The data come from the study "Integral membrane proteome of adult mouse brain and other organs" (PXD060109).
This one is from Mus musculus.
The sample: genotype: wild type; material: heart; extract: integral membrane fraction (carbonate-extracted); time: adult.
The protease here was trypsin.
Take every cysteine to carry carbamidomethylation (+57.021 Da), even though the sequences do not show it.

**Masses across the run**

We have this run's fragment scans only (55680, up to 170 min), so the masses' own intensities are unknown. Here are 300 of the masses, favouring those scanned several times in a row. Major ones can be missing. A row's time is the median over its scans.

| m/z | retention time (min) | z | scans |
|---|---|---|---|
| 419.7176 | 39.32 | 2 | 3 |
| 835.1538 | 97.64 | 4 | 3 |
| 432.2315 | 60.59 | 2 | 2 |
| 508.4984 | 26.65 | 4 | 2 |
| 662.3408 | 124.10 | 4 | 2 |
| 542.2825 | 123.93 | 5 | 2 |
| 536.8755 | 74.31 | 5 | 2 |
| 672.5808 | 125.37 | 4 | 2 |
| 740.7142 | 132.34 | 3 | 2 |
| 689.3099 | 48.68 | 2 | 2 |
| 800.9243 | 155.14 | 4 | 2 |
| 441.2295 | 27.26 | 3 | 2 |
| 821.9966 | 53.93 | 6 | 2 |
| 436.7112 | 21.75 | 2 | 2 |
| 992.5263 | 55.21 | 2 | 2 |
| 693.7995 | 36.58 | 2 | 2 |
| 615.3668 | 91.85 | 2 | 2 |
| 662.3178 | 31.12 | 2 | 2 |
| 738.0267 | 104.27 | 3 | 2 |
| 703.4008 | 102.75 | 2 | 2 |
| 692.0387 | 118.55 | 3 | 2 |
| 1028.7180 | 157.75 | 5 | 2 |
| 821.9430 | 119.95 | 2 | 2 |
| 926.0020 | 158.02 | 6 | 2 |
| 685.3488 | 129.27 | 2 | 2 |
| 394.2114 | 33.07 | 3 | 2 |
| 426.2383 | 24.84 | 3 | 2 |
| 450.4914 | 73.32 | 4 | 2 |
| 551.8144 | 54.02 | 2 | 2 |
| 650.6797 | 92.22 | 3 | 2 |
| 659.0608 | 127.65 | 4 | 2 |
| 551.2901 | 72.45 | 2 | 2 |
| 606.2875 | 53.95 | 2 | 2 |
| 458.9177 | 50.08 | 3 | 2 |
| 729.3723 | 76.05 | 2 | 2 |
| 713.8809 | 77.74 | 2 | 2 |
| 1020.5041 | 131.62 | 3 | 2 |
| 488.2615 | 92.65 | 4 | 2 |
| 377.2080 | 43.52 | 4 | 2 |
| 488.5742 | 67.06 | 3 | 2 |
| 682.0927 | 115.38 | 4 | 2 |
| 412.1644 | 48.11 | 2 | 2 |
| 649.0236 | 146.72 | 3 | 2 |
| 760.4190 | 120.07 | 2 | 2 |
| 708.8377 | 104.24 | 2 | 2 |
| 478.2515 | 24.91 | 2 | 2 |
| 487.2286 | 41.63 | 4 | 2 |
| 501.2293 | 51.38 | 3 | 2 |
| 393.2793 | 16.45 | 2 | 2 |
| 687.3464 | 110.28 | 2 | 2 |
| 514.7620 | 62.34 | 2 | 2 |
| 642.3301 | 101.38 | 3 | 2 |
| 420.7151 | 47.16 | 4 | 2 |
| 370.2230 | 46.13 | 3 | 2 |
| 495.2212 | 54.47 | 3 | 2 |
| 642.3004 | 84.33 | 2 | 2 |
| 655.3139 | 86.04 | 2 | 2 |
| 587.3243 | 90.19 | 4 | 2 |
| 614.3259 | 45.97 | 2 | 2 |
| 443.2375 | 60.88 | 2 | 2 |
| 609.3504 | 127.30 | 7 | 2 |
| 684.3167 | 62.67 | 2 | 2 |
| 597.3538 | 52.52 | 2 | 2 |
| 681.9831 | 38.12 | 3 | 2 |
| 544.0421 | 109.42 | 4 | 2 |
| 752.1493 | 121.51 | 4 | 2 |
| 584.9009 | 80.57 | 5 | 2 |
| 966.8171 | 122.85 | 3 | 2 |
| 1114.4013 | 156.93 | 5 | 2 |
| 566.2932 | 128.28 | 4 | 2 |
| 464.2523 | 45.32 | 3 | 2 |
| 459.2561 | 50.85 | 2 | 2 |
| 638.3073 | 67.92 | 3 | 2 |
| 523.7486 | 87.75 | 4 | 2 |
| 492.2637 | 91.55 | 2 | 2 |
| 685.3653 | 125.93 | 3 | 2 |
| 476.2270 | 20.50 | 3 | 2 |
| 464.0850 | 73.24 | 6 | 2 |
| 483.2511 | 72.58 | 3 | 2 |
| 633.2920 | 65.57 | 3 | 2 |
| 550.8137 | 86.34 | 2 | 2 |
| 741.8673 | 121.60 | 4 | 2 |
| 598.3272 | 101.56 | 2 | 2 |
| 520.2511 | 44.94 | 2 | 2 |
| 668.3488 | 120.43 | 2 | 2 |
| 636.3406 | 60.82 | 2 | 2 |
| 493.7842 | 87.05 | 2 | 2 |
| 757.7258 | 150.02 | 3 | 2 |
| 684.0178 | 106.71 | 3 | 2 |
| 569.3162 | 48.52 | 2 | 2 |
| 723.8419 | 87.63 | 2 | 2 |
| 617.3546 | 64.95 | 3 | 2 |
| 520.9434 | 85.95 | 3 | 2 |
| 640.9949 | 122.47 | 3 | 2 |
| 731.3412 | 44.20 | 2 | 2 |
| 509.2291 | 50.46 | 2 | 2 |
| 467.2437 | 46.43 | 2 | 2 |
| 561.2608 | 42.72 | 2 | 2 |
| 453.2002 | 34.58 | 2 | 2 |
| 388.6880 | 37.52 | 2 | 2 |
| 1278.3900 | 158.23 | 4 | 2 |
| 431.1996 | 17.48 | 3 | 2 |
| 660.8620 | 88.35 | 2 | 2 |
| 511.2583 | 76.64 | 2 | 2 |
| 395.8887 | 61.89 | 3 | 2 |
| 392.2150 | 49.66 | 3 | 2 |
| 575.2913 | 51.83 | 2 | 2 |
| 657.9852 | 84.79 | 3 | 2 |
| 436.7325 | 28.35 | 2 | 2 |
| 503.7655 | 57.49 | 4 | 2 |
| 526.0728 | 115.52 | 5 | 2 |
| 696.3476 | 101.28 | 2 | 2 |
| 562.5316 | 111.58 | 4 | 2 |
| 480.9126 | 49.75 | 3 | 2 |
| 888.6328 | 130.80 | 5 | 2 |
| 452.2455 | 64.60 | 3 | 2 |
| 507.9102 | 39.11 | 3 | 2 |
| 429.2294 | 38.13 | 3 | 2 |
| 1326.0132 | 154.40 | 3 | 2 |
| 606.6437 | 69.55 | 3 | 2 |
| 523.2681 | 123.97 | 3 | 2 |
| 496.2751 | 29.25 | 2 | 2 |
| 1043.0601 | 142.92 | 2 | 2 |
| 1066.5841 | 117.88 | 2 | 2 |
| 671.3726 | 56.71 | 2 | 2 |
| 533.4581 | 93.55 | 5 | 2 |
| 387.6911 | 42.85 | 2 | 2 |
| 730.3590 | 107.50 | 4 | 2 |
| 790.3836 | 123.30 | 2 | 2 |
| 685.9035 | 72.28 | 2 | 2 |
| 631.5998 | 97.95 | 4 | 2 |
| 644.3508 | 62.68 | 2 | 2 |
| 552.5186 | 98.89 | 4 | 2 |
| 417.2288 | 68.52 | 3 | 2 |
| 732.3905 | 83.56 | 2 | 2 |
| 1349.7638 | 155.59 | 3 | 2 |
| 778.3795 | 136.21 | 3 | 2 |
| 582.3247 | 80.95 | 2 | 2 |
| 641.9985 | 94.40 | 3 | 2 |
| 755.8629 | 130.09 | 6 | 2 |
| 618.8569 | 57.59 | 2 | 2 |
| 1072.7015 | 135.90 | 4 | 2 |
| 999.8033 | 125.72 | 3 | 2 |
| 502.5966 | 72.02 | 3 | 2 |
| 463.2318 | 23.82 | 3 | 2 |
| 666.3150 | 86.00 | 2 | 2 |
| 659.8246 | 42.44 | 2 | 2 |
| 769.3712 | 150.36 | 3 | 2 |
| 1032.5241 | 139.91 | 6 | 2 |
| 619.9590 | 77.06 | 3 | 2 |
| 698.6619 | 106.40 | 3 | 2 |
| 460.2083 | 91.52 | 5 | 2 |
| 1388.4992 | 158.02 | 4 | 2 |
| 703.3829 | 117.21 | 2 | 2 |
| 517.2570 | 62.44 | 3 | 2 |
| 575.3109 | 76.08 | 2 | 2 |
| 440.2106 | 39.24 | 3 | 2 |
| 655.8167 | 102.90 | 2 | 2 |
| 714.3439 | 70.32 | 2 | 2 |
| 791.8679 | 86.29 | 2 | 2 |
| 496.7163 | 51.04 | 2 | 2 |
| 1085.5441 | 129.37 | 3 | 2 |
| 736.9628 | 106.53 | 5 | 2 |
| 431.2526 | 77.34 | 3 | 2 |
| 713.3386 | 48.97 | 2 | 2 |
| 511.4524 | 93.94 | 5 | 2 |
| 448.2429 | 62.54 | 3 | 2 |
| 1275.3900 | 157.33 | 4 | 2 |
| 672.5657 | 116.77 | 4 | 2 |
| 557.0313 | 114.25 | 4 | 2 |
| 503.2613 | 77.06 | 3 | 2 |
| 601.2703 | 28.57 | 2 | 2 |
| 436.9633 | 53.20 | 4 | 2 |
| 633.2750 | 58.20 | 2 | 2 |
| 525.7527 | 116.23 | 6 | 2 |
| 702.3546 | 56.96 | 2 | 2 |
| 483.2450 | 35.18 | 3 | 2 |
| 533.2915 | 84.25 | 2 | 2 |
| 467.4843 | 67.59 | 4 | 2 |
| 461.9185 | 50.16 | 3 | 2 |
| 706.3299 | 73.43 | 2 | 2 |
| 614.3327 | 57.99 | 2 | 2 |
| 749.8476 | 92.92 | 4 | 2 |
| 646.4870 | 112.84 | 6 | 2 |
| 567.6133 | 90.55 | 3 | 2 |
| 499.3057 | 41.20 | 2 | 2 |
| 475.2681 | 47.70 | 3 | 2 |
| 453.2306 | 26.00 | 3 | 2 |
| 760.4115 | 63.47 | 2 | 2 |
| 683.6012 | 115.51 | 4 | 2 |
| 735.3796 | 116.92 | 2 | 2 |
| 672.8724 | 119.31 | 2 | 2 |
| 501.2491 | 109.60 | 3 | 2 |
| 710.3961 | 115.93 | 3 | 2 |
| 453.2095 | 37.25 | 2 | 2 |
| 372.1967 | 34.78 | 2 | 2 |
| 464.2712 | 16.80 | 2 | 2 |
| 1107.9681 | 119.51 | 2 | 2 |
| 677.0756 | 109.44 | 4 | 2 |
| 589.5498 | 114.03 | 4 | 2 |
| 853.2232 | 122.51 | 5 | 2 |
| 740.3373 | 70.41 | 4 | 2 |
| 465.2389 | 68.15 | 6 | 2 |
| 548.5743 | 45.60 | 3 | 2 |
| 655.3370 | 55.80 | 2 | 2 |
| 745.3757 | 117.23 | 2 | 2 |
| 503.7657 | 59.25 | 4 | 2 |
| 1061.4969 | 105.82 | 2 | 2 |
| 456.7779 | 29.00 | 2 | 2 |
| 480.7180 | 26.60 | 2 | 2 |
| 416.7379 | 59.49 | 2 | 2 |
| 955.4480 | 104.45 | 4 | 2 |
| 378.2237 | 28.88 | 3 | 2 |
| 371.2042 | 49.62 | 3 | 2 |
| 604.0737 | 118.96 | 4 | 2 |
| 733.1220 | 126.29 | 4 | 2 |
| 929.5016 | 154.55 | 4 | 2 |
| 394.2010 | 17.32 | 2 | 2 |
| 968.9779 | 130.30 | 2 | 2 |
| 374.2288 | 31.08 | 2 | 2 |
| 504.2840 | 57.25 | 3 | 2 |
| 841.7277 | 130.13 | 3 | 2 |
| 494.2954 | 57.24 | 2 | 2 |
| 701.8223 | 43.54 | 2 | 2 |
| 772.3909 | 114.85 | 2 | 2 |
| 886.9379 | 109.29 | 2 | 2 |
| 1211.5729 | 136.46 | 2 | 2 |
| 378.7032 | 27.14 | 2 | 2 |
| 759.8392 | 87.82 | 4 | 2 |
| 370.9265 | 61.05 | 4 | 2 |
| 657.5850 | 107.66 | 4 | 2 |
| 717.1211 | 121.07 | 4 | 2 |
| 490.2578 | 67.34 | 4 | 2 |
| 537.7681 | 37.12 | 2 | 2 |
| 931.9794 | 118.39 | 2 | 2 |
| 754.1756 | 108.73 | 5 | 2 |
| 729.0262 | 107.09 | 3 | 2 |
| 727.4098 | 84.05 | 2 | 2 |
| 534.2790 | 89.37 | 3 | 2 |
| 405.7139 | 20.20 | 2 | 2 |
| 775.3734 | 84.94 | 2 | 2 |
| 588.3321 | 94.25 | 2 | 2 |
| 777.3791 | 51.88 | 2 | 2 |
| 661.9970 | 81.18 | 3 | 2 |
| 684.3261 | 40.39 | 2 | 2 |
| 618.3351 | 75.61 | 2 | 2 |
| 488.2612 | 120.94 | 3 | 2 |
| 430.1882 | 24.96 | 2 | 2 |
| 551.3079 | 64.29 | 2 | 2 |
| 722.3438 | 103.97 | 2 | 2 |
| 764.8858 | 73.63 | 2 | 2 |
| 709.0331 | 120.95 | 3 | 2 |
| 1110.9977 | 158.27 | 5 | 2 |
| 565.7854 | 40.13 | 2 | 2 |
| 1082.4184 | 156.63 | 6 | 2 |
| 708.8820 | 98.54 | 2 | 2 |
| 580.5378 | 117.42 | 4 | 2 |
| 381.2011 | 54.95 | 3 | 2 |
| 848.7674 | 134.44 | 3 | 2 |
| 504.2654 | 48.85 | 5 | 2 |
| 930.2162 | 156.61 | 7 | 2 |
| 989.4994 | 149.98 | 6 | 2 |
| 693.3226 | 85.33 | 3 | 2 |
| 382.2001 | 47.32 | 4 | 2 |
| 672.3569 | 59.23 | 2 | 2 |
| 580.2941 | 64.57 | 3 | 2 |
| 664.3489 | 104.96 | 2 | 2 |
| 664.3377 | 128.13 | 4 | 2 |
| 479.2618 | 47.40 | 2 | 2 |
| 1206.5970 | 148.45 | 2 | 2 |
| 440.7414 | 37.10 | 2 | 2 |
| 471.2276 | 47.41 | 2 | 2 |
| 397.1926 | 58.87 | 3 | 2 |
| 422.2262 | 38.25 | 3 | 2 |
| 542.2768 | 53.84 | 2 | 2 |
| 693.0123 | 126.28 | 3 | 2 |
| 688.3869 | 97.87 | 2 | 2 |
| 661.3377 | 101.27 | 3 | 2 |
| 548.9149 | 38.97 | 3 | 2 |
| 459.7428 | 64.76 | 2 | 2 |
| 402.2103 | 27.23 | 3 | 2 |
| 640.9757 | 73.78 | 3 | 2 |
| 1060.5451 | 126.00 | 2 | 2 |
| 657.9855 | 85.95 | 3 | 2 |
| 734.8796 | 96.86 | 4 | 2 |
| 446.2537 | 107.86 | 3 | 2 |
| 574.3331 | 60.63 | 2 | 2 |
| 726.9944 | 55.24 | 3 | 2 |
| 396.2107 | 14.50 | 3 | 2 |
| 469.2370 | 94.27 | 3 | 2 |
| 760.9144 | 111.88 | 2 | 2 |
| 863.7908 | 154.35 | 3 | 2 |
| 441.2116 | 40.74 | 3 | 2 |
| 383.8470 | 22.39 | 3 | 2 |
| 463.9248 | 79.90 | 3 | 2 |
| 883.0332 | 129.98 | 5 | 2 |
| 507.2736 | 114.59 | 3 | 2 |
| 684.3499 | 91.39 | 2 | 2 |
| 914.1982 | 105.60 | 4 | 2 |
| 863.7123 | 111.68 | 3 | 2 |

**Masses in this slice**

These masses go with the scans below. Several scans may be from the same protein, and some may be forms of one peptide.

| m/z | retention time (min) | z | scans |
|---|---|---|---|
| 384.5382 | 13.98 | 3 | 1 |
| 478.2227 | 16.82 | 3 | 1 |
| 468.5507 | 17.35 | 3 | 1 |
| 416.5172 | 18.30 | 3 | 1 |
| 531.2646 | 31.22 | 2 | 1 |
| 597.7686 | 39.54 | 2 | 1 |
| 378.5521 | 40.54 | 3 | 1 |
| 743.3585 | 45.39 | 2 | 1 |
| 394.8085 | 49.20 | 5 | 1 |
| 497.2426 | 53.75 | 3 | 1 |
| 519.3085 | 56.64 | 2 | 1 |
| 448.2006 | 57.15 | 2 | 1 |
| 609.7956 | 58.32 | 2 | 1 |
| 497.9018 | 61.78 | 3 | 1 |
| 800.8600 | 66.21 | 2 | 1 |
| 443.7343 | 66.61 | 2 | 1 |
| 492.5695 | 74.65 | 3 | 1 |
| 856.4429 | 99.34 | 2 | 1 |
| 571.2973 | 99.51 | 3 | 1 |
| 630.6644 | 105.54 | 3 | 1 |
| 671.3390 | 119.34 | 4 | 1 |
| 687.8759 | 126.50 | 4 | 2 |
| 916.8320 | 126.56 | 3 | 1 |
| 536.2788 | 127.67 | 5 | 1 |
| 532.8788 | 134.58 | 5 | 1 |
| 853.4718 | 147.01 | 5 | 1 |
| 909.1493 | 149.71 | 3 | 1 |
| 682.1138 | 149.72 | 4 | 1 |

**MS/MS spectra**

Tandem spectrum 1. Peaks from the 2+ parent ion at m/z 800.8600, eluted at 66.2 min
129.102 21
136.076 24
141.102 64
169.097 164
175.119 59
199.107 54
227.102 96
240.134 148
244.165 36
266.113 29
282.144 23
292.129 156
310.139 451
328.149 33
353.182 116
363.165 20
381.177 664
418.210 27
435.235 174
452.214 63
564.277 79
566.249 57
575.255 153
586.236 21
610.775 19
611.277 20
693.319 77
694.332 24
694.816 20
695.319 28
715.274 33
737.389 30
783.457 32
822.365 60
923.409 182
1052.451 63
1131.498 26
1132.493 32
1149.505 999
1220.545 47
Peak labels: 175.119 y1; 435.235 y3; 564.277 y4; 693.319 y5; 822.365 y6; 923.409 y7; 1052.451 y8; 1149.505 y9; 575.255 y9++; 1220.545 y10; 610.775 y10++; 694.816 y12++; 310.139 b3; 381.177 b4; 452.214 b5; 418.210 y3-NH3; 1131.498 y9-H2O; 566.249 y9-H2O++; 292.129 b3-H2O; 363.165 b4-H2O; 282.144 a3; 353.182 a4; 141.102 internal-PA-CO; 169.097 internal-PA; 199.107 internal-TP; 227.102 internal-PE; 240.134 internal-PAA; 328.149 internal-PET; 586.236 internal-PETEE; 715.274 internal-PETEEE; 136.076 imm(Y); 611.277 y10++ iso1; 695.319 y12++ iso1; 1132.493 y9-H2O iso1
Hits:
1) [Gln->pyro-Glu]-QTPAAPETEEEPYR 99%

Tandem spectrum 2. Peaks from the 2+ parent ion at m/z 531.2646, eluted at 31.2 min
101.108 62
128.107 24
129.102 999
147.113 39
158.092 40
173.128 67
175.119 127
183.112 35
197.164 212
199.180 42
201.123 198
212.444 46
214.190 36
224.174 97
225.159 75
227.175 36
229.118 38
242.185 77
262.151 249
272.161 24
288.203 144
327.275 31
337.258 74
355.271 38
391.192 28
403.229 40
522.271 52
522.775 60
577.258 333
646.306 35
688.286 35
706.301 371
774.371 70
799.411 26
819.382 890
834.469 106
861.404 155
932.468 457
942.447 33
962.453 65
Peak labels: 175.119 y1; 288.203 y2; 403.229 y3; 774.371 y7; 861.404 y8; 962.453 y9; 201.123 b2; 158.092 y1-NH3; 183.112 b2-H2O; 173.128 a2
Hits:
1) VTSGAQDDLR 99%
Probable second peptide in the scan: KLLEGEESR (2+, m/z 530.78): 242.185 b2; 262.151 y2; 355.271 b3; 391.192 y3; 577.258 y5; 706.301 y6; 819.382 y7; 932.468 y8

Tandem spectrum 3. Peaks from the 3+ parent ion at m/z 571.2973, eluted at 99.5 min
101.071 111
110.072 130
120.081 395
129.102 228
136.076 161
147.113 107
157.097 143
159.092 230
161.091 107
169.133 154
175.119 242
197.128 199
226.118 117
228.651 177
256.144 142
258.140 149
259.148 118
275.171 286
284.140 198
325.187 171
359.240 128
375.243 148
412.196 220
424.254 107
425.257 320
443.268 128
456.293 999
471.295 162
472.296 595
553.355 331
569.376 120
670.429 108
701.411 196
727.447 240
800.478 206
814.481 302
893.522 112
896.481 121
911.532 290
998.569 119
Peak labels: 175.119 y1; 359.240 y3; 456.293 y4; 228.651 y4++; 569.376 y5; 670.429 y6; 727.447 y7; 814.481 y8; 911.532 y9; 998.569 y10; 893.522 y9-H2O; 161.091 a2; 412.196 internal-PWQ; 101.071 imm(Q); 159.092 imm(W)
Hits:
1) TSNPWQSPSGTLPALR 99%

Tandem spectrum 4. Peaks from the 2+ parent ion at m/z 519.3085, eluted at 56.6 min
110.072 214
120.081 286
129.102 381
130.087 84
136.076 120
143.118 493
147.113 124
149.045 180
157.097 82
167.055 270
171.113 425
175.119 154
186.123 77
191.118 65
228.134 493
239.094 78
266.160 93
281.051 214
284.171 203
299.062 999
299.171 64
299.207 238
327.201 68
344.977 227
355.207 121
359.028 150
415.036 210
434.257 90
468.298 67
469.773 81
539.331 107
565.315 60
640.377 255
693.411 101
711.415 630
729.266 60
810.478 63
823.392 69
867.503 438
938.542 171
Peak labels: 147.113 y1; 711.415 y6; 810.478 y7; 228.134 b2; 327.201 b3; 129.102 y1-H2O; 130.087 y1-NH3; 693.411 y6-H2O; 299.207 a3; 110.072 imm(H)
Hits:
1) QVVSHLQVK 40%

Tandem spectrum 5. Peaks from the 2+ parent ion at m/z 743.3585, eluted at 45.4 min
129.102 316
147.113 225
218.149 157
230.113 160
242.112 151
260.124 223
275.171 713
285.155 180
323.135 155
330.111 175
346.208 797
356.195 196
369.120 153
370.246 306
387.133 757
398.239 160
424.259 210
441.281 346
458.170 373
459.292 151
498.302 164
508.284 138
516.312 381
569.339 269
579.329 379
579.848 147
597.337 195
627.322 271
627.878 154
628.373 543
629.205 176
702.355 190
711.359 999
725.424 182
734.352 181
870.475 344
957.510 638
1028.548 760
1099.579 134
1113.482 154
Peak labels: 147.113 y1; 870.475 y8; 957.510 y9; 1028.548 y10; 1099.579 y11; 330.111 b3; 387.133 b4; 458.170 b5; 129.102 y1-H2O; 323.135 b4-CH4SO; 369.120 b4-H2O; 711.359 precursor-CH4SO++; 734.352 precursor-H2O++; 230.113 internal-AAS
Hits:
1) [Formyl]-M[Oxidation]GPGAASGGERPNLK 70%
2) [Formyl]-MGP[Oxidation]GAASGGERPNLK 15%
These differ only in where the modification sits.

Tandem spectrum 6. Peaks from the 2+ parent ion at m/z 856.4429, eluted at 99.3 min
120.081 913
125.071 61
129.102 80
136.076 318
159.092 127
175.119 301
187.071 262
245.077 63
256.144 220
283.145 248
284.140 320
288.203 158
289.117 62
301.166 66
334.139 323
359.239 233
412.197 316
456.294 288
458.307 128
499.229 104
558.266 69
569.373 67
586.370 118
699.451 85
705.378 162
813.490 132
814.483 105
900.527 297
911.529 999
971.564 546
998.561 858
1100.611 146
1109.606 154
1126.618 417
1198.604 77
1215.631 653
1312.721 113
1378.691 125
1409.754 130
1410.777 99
Same neutral mass as scan 3, at another charge and at about the same time. Recurring here: that scan's y1, y3, y4, y5, y8, y9 and y10.
Peak labels: 175.119 y1; 288.203 y2; 359.239 y3; 456.294 y4; 569.373 y5; 814.483 y8; 911.529 y9; 998.561 y10; 1126.618 y11; 1409.754 y13; 705.378 y13++; 1109.606 y11-NH3; 256.144 internal-PW-CO; 284.140 internal-PW; 412.197 internal-PWQ; 499.229 internal-PWQS; 159.092 imm(W)
Hits:
1) TSNPWQSPSGTLPALR 99%

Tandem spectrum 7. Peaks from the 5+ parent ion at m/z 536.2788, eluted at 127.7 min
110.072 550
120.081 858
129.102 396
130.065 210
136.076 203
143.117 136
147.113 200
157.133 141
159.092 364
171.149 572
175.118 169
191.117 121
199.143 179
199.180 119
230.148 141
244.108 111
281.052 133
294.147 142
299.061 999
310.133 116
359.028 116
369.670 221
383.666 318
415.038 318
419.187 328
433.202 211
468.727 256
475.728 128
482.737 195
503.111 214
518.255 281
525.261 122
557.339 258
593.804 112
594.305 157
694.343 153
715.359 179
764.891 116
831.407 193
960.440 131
Peak labels: 147.113 y1; 294.147 y2; 694.343 y6; 831.407 y7; 960.440 y8; 593.804 y10++; 715.359 y12++; 764.891 y13++; 199.143 b2; 482.737 b9++; 518.255 b10++; 129.102 y1-H2O; 230.148 y2-CH4SO; 171.149 a2; 244.108 internal-GW; 110.072 imm(H); 120.081 imm(F); 159.092 imm(W); 594.305 y10++ iso1
Hits:
1) VVAFHESGHALVGWLLEHTEAVM[Oxidation]K isolated at M+1 90%

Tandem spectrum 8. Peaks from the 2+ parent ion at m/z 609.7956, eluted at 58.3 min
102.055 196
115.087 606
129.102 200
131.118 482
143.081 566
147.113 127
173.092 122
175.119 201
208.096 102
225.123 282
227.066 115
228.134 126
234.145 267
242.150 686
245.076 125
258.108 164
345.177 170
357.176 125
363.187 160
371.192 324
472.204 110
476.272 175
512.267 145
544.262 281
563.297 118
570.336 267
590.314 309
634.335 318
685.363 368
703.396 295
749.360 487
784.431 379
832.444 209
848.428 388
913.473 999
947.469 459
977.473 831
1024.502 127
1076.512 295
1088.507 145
Peak labels: 147.113 y1; 234.145 y2; 363.187 y3; 476.272 y4; 590.314 y5; 703.396 y6; 832.444 y7; 947.469 y8; 1076.512 y9; 143.081 b2; 129.102 y1-H2O; 345.177 y3-H2O; 115.087 a2; 357.176 internal-ELN; 472.204 internal-DELN; 102.055 imm(E)
Hits:
1) AAEDELNIESK 99%
Probable second peptide in the scan: IQEVDAQM[Oxidation]LR (2+, m/z 609.81): 175.119 y1; 242.150 b2; 371.192 b3; 563.297 y4; 634.335 y5; 749.360 y6; 848.428 y7; 977.473 y8

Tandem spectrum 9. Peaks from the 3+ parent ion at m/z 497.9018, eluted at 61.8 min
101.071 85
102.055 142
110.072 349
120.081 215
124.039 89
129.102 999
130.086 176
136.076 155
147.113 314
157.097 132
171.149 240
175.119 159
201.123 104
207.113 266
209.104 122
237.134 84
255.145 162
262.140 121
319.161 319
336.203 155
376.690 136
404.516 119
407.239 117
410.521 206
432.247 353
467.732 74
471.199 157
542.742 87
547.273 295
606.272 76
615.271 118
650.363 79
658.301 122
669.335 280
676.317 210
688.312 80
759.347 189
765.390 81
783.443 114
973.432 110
Peak labels: 147.113 y1; 688.312 y6; 759.347 y7; 973.432 y9; 157.097 b2; 130.086 y1-NH3; 201.123 y2-NH3; 542.742 y10-NH3++; 129.102 a2; 101.071 imm(Q); 102.055 imm(E); 110.072 imm(H); 120.081 imm(F)
Hits:
1) GVSFQDVAGM[Oxidation]HEAK 90%
Probable second peptide in the scan: VVHAFDM[Oxidation]EDLGDK (3+, m/z 497.90): 262.140 y2; 319.161 y3; 336.203 b3; 407.239 b4; 432.247 y4; 547.273 y5; 669.335 b6; 676.317 y6

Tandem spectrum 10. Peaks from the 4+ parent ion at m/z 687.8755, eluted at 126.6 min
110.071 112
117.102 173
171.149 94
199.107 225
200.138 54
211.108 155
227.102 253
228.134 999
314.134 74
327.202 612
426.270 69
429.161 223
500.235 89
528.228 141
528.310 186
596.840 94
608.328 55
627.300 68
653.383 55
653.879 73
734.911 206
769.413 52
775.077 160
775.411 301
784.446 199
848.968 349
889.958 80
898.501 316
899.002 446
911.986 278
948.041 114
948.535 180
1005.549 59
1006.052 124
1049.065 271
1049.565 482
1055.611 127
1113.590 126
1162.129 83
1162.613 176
Peak labels: 1055.611 y10; 528.310 y10++; 596.840 y11++; 653.383 y12++; 734.911 y13++; 784.446 y14++; 848.968 y15++; 898.501 y16++; 948.041 y17++; 1005.549 y18++; 1049.065 y19++; 1113.590 y20++; 775.077 y21+++; 228.134 b2; 327.202 b3; 426.270 b4; 211.108 b2-NH3; 200.138 a2; 199.107 internal-PE-CO; 227.102 internal-PE; 314.134 internal-PES; 429.161 internal-PESD; 528.228 internal-PESDV; 627.300 internal-PESDVV; 110.071 imm(H); 653.879 y12++ iso1; 775.411 y21+++ iso1; 899.002 y16++ iso1; 948.535 y17++ iso1; 1006.052 y18++ iso1; 1049.565 y19++ iso1
Hits:
1) VQVVPESDVVEVYLHPGAVVFGRPR 99%

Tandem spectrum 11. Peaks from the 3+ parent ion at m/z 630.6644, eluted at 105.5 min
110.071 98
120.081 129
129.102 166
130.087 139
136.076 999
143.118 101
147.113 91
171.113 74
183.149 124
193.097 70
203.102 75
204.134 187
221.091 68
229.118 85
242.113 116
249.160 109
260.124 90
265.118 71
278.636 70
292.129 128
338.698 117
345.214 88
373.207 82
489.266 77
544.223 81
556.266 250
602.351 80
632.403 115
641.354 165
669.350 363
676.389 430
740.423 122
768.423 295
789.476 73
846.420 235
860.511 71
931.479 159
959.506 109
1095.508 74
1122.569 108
Peak labels: 147.113 y1; 204.134 y2; 489.266 y5; 602.351 y6; 846.420 y8; 959.506 y9; 1122.569 y10; 556.266 b5; 278.636 b5++; 669.350 b6; 768.423 b7; 931.479 b8; 129.102 y1-H2O; 130.087 y1-NH3; 641.354 a6; 740.423 a7; 143.118 internal-AV-CO; 171.113 internal-AV; 229.118 internal-ID; 136.076 imm(Y)
Hits:
1) ARAPCIVYIDEIDAVGK 99%

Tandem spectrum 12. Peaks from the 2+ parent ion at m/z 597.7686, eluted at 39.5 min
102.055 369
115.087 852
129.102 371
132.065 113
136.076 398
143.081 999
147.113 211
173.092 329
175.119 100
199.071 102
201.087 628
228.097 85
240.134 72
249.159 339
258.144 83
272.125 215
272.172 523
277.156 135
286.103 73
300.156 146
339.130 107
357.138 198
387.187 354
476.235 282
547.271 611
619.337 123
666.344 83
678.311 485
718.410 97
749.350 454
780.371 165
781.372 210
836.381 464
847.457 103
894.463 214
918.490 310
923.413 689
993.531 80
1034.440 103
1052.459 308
Peak labels: nothing assigned
Hits: unknown

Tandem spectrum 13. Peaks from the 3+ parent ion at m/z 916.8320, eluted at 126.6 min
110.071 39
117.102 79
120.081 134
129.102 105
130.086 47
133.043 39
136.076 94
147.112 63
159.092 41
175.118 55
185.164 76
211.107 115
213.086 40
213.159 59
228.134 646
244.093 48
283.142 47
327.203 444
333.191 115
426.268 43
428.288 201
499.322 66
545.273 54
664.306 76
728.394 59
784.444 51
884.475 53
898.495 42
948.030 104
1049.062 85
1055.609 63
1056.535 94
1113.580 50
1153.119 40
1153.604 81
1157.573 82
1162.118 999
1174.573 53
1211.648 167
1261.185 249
Same neutral mass as scan 10, at another charge and at about the same time. The peaks in common include that scan's b3, b4, y10, y14++, y16++, y17++, y19++ and y20++.
Peak labels: 175.118 y1; 1055.609 y10; 784.444 y14++; 898.495 y16++; 948.030 y17++; 1049.062 y19++; 1113.580 y20++; 1162.118 y21++; 1211.648 y22++; 1261.185 y23++; 228.134 b2; 327.203 b3; 426.268 b4; 1153.119 y21-H2O++; 1153.604 y21-NH3++; 211.107 b2-NH3; 110.071 imm(H); 120.081 imm(F); 136.076 imm(Y)
Hits:
1) VQVVPESDVVEVYLHPGAVVFGRPR 90%

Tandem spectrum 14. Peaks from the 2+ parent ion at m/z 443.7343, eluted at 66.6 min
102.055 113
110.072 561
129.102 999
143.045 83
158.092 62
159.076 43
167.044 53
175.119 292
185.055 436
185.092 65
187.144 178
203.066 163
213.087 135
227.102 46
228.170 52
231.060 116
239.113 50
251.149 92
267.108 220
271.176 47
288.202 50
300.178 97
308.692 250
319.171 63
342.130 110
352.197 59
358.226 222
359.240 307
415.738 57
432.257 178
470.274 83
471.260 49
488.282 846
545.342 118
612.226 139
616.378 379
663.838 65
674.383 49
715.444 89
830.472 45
Peak labels: nothing assigned
Hits: none found
A peptide near this m/z would explain some peaks: DDTLHETEDVKEAIR (4+, m/z 443.47): 175.119 y1; 231.060 b2; 288.202 y2; 359.240 y3; 488.282 y4; 616.378 y5; 715.444 y6; 830.472 y7

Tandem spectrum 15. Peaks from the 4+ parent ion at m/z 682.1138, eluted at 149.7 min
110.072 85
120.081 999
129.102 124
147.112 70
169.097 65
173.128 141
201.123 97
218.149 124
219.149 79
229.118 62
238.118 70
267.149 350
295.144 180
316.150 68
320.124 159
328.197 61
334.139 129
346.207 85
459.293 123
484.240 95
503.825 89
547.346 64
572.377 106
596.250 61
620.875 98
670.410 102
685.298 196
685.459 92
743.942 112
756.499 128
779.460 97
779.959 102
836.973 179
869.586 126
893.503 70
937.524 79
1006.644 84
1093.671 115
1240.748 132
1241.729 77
Peak labels: 147.112 y1; 218.149 y2; 346.207 y3; 459.293 y4; 572.377 y5; 685.459 y6; 756.499 y7; 869.586 y8; 1006.644 y9; 503.825 y9++; 1093.671 y10; 547.346 y10++; 1240.748 y11; 620.875 y11++; 670.410 y12++; 743.942 y13++; 779.460 y14++; 836.973 y15++; 295.144 b2; 685.298 b6; 129.102 y1-H2O; 201.123 y2-NH3; 328.197 y3-H2O; 596.250 b5-H2O; 267.149 a2; 169.097 internal-AP; 229.118 internal-LD; 316.150 internal-SLD; 320.124 internal-FGD; 334.139 internal-DAF; 484.240 internal-PASLD; 110.072 imm(H); 120.081 imm(F); 779.959 y14++ iso1
Hits:
1) FFFGDAPASLDAFVFSHLALLLQAK 99%

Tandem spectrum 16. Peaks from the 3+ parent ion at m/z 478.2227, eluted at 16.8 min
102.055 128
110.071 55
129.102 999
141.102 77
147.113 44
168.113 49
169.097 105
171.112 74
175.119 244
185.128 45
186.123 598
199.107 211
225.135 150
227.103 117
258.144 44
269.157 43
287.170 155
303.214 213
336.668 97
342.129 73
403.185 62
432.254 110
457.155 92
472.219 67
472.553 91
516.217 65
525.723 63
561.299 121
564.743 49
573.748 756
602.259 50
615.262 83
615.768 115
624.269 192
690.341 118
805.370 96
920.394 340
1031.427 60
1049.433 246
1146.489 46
Peak labels: 175.119 y1; 303.214 y2; 432.254 y3; 561.299 y4; 690.341 y5; 805.370 y6; 403.185 y6++; 920.394 y7; 1049.433 y8; 1146.489 y9; 573.748 y9++; 624.269 y10++; 186.123 b2; 287.170 b3; 336.668 y5-H2O++; 1031.427 y8-H2O; 516.217 y8-H2O++; 564.743 y9-H2O++; 615.262 y10-H2O++; 168.113 b2-H2O; 169.097 b2-NH3; 269.157 b3-H2O; 472.219 precursor-H2O+++; 472.553 precursor-NH3+++; 171.112 internal-TP-CO; 199.107 internal-TP; 227.103 internal-PE; 258.144 internal-EK; 342.129 internal-PED; 457.155 internal-PEDD; 102.055 imm(E); 615.768 y10-H2O++ iso1
Hits:
1) GKTPEDDEEEKR 99%

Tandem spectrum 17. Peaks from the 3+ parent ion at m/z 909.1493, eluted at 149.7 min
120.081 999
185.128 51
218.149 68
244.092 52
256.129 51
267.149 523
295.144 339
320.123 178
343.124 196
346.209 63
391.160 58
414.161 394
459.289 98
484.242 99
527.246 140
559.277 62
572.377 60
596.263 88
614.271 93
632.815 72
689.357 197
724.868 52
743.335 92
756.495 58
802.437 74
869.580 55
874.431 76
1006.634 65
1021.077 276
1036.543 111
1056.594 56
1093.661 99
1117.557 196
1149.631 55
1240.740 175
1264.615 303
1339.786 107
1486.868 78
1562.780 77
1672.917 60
The same neutral mass as scan 15, in a different charge state and at about the same time. Recurring here: scan 15's y3, y4, y5, y7, y8, y9, y10 and y11.
Peak labels: 218.149 y2; 346.209 y3; 459.289 y4; 572.377 y5; 756.495 y7; 869.580 y8; 1006.634 y9; 1093.661 y10; 1240.740 y11; 1339.786 y12; 1486.868 y13; 1672.917 y15; 1021.077 y19++; 1056.594 y20++; 295.144 b2; 614.271 b5; 267.149 a2; 185.128 internal-LA; 244.092 internal-GDA; 256.129 internal-PAS; 320.123 internal-FGD; 391.160 internal-FGDA; 484.242 internal-PASLD; 120.081 imm(F)
Hits:
1) FFFGDAPASLDAFVFSHLALLLQAK 99%

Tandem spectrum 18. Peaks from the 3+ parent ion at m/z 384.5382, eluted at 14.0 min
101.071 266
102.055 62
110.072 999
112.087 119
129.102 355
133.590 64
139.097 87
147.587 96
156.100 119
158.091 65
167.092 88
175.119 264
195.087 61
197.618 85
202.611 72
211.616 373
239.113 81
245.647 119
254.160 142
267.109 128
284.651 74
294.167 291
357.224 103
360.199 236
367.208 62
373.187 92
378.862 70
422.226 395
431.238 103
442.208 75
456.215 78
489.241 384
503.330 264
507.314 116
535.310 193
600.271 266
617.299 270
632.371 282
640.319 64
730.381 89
Peak labels: 175.119 y1; 360.199 y3; 489.241 y4; 617.299 y5; 730.381 y6; 294.167 b2; 147.587 b2++; 422.226 b3; 211.616 b3++; 535.310 b4; 158.091 y1-NH3; 600.271 y5-NH3; 202.611 b3-H2O++; 507.314 a4; 378.862 precursor-NH3+++; 101.071 imm(Q); 102.055 imm(E); 110.072 imm(H); 112.087 imm(R-NH3)
Hits:
1) RHQLQEANR 99%

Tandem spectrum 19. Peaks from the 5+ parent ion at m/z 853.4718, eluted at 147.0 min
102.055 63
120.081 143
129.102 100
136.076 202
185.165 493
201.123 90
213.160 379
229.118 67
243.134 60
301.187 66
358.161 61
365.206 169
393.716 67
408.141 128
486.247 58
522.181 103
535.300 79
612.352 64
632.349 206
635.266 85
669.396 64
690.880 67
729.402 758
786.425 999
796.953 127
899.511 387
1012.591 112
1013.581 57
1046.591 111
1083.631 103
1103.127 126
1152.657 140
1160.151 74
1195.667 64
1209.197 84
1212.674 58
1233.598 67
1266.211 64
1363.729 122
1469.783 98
Peak labels: 301.187 y3; 535.300 y5; 632.349 y6; 729.402 y7; 365.206 y7++; 786.425 y8; 393.716 y8++; 899.511 y9; 1012.591 y10; 1083.631 y11; 1212.674 y12; 213.160 b2; 1152.657 b10; 612.352 b11++; 796.953 b15++; 1103.127 b20++; 1209.197 b22++; 1266.211 b23++; 1469.783 b26++; 129.102 y1-H2O; 185.165 a2; 201.123 internal-LD-CO; 229.118 internal-LD; 243.134 internal-LE; 358.161 internal-EDI; 408.141 internal-YED; 486.247 internal-PPPHG; 522.181 internal-NYED; 102.055 imm(E); 136.076 imm(Y)
Hits:
1) VLLDNLDKLQALANALLEKEVINYEDIEALIGPPPHGPK 90%

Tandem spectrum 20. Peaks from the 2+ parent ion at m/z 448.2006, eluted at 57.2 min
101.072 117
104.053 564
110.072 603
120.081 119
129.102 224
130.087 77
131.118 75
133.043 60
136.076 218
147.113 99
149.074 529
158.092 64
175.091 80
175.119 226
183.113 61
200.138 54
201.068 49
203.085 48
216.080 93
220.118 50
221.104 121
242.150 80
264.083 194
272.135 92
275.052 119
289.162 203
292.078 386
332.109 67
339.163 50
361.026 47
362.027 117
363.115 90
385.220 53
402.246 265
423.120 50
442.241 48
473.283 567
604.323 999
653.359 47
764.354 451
Peak labels: 175.119 y1; 289.162 y3; 402.246 y4; 473.283 y5; 604.323 y6; 764.354 y7; 292.078 b2; 423.120 b3; 158.092 y1-NH3; 272.135 y3-NH3; 385.220 y4-NH3; 264.083 a2; 175.091 internal-MA-CO; 203.085 internal-MA; 242.150 internal-ALG; 363.115 internal-CMA; 104.053 imm(M); 133.043 imm(C(cam))
Hits:
1) MCMALGGR 99%

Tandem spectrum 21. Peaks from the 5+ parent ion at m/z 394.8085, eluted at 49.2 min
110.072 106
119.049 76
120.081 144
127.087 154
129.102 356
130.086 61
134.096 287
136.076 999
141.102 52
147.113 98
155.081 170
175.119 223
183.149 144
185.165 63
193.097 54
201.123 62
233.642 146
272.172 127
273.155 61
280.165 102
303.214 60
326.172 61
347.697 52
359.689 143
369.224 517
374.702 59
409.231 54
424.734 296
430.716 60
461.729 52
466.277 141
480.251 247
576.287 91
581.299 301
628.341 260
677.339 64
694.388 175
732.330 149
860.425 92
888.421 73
Peak labels: nothing assigned
Hits: unknown

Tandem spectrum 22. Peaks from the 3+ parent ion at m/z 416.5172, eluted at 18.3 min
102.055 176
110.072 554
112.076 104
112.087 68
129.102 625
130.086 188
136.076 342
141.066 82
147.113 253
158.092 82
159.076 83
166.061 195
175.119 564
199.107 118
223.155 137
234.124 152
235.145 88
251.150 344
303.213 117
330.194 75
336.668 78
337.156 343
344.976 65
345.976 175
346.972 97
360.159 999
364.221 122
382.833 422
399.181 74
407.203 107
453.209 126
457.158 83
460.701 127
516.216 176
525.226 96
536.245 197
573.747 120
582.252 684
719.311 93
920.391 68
Compared with scan 16, the neutral mass is about 185.12 Da lighter. The peaks in common include that scan's y1, y2, y7 and y9++.
Peak labels: 175.119 y1; 303.213 y2; 920.391 y7; 460.701 y7++; 525.226 y8++; 573.747 y9++; 382.833 y9+++; 199.107 b2; 158.092 y1-NH3; 336.668 y5-H2O++; 516.216 y8-H2O++; 457.158 internal-PEDD; 102.055 imm(E); 112.087 imm(R-NH3)
Hits:
1) TPEDDEEEKR 99%

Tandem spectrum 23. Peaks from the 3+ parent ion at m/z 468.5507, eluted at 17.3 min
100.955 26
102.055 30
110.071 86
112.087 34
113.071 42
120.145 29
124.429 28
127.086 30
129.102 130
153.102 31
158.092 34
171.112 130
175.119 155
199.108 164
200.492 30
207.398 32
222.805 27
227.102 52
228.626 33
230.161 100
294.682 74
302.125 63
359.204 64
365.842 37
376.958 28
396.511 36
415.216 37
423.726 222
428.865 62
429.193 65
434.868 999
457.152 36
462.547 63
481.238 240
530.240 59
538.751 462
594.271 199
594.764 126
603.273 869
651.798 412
Relative to scan 22, the neutral mass is about 156.10 Da heavier. Shared peaks include that scan's b2 and y1. Moved by the same mass, divided by the ion's charge: that scan's y7++ to 538.751 (y8++ here), y8++ to 603.273 (y9++ here), y9++ to 651.798 (y10++ here), y9+++ to 434.868 (y10+++ here).
Peak labels: 175.119 y1; 230.161 y3++; 294.682 y4++; 359.204 y5++; 423.726 y6++; 481.238 y7++; 538.751 y8++; 603.273 y9++; 651.798 y10++; 434.868 y10+++; 199.108 b2; 158.092 y1-NH3; 415.216 y6-NH3++; 530.240 y8-NH3++; 594.271 y9-H2O++; 594.764 y9-NH3++; 171.112 a2; 462.547 precursor-H2O+++; 227.102 internal-PE; 457.152 internal-PEDD; 102.055 imm(E); 112.087 imm(R-NH3)
Hits:
1) TPEDDEEEKRR 99%

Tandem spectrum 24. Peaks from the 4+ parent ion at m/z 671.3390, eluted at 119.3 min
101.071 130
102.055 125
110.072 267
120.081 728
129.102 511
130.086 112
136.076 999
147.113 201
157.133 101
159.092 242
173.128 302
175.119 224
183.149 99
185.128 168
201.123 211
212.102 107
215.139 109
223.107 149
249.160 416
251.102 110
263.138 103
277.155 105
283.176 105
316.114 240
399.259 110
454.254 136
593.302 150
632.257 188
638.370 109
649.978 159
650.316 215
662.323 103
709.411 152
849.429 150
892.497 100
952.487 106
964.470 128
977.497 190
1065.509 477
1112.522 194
Peak labels: 175.119 y1; 454.254 y4; 638.370 y6; 709.411 y7; 952.487 y9; 1112.522 y10; 185.128 b2; 157.133 a2; 102.055 imm(E); 110.072 imm(H); 120.081 imm(F)
Hits:
1) LAELTPGFSGADIANICNEAALHAAR 90%

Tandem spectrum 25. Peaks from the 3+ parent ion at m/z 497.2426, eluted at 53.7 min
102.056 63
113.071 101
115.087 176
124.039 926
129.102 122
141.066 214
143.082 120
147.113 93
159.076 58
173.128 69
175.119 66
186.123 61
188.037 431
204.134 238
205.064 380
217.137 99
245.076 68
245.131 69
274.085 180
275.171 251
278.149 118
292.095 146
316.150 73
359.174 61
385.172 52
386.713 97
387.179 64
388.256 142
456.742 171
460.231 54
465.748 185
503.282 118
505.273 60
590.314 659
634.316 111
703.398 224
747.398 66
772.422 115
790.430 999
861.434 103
Compared with scan 8, this peptide measures about 271.13 Da heavier. The peaks in common include that scan's b2. Moved by the same mass: that scan's y2 to 505.273 (y4 here), y3 to 634.316 (y5 here), y4 to 747.398 (y6 here), y5 to 861.434 (y7 here).
Peak labels: 175.119 y1; 505.273 y4; 634.316 y5; 747.398 y6; 861.434 y7; 143.082 b2; 115.087 a2; 102.056 imm(E)
Hits:
1) AAEDELNIESKDR 90%
Probable second peptide in the scan: GM[Oxidation]SISDLAGK (2+, m/z 497.75): 147.113 y1; 204.134 y2; 205.064 b2; 275.171 y3; 292.095 b3; 388.256 y4; 503.282 y5; 590.314 y6; 703.398 y7; 790.430 y8

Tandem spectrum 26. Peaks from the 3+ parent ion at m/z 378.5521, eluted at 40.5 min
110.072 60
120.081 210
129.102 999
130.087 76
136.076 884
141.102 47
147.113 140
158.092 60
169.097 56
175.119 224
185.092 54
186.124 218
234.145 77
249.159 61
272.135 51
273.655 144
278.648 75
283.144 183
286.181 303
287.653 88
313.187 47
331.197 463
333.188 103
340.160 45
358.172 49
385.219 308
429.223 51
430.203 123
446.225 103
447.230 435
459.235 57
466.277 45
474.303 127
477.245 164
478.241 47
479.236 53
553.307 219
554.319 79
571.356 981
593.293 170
Peak labels: 175.119 y1; 466.277 y3; 553.307 y4; 272.135 b2; 385.219 b3; 158.092 y1-NH3; 136.076 imm(Y)
Hits:
1) DRIPVSYKR 99%

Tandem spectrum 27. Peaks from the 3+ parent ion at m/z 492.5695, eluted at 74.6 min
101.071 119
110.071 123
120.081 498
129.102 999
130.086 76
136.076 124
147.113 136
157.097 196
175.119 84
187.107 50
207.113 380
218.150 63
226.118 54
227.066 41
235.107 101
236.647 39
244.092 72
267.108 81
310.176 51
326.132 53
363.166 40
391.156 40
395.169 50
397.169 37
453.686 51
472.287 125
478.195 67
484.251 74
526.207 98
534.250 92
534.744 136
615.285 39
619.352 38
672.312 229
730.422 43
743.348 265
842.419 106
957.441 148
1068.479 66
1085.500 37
Relative to scan 9, this peptide measures about 16.00 Da lighter. Shared peaks include scan 9's b2 and y1. Moved by the same mass: scan 9's y6 to 672.312, y7 to 743.348, y9 to 957.441.
Peak labels: 147.113 y1; 218.150 y2; 484.251 y4; 615.285 y5; 672.312 y6; 743.348 y7; 842.419 y8; 957.441 y9; 1085.500 y10; 157.097 b2; 130.086 y1-NH3; 1068.479 y10-NH3; 534.250 y10-H2O++; 534.744 y10-NH3++; 226.118 b3-H2O; 129.102 a2; 187.107 internal-VS; 207.113 internal-SF-CO; 235.107 internal-SF; 244.092 internal-QD; 267.108 internal-HE; 363.166 internal-SFQ; 478.195 internal-SFQD; 101.071 imm(Q); 110.071 imm(H); 120.081 imm(F)
Hits:
1) GVSFQDVAGMHEAK 99%

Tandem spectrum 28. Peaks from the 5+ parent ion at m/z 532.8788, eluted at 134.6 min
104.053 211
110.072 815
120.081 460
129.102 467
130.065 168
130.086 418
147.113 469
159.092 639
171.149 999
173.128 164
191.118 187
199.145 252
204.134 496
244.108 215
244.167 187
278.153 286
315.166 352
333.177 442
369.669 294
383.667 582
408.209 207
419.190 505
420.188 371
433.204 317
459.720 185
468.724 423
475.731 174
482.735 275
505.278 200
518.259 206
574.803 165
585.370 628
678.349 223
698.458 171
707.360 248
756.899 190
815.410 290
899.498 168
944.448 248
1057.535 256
Peak labels: 147.113 y1; 278.153 y2; 678.349 y6; 815.410 y7; 408.209 y7++; 944.448 y8; 1057.535 y9; 707.360 y12++; 756.899 y13++; 199.145 b2; 482.735 b9++; 518.259 b10++; 574.803 b11++; 129.102 y1-H2O; 130.086 y1-NH3; 333.177 b6-H2O++; 171.149 a2; 244.108 internal-GW; 104.053 imm(M); 110.072 imm(H); 120.081 imm(F); 159.092 imm(W)
Hits:
1) VVAFHESGHALVGWLLEHTEAVMK 90%

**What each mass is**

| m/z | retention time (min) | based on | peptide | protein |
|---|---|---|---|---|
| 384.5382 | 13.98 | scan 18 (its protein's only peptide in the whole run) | RHQLQEANR | Cluh (rests on one peptide) |
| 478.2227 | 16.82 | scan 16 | GKTPEDDEEEKR | Spg7 |
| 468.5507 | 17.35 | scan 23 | TPEDDEEEKRR | Spg7 |
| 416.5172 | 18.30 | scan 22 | TPEDDEEEKR | Spg7 |
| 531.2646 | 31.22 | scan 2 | VTSGAQDDLR | Spg7 |
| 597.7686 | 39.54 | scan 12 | unknown | - |
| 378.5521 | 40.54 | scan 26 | DRIPVSYKR | Spg7 |
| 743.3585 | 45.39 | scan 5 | [Formyl]-M[Oxidation]GPGAASGGERPNLK (site uncertain) | Rab1b |
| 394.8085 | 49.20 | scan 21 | unknown | - |
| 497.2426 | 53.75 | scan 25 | AAEDELNIESKDR | Spg7 |
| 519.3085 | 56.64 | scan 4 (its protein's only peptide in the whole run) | QVVSHLQVK (only a guess) | a variant or close relative of Rdh7, if the peptide is right (rests on one peptide) |
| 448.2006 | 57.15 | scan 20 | MCMALGGR | Spg7 |
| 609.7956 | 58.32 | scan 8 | AAEDELNIESK | Spg7 |
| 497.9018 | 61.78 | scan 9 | GVSFQDVAGM[Oxidation]HEAK | Spg7 |
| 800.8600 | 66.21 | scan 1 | [Gln->pyro-Glu]-QTPAAPETEEEPYR | Mtx1 |
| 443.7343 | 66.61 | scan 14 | unknown | - |
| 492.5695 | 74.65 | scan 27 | GVSFQDVAGMHEAK | Spg7 |
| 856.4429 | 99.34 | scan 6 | TSNPWQSPSGTLPALR | Mtx1 |
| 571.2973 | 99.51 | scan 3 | TSNPWQSPSGTLPALR | Mtx1 |
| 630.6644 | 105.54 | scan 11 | ARAPCIVYIDEIDAVGK | Spg7 |
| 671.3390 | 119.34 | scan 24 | LAELTPGFSGADIANICNEAALHAAR | Spg7 |
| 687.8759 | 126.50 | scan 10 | VQVVPESDVVEVYLHPGAVVFGRPR | Spg7 |
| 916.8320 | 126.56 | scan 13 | VQVVPESDVVEVYLHPGAVVFGRPR | Spg7 |
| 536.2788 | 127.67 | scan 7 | VVAFHESGHALVGWLLEHTEAVM[Oxidation]K isolated at M+1 | Spg7 |
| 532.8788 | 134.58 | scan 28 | VVAFHESGHALVGWLLEHTEAVMK | Spg7 |
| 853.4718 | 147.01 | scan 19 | VLLDNLDKLQALANALLEKEVINYEDIEALIGPPPHGPK | Spg7 |
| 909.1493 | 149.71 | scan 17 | FFFGDAPASLDAFVFSHLALLLQAK | Mtx1 |
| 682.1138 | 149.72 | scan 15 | FFFGDAPASLDAFVFSHLALLLQAK | Mtx1 |

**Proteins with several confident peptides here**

- Scans 1, 3, 6, 15 and 17: 3 peptides of Metaxin-1 (Mtx1, P47802). These scans cover residues 42-57, 190-214 and 254-267 of its 317 residues.
- Scans 2, 7, 8, 9, 10, 11, 13, 16, 19, 20, 22, 23, 24, 25, 26, 27 and 28: 14 peptides of Mitochondrial inner membrane m-AAA protease component paraplegin (Spg7, Q3ULF4). These scans cover residues 118-130, 183-207, 228-247, 305-318, 399-415, 509-534, 570-593, 626-633, 643-652 and 717-755 of its 781 residues.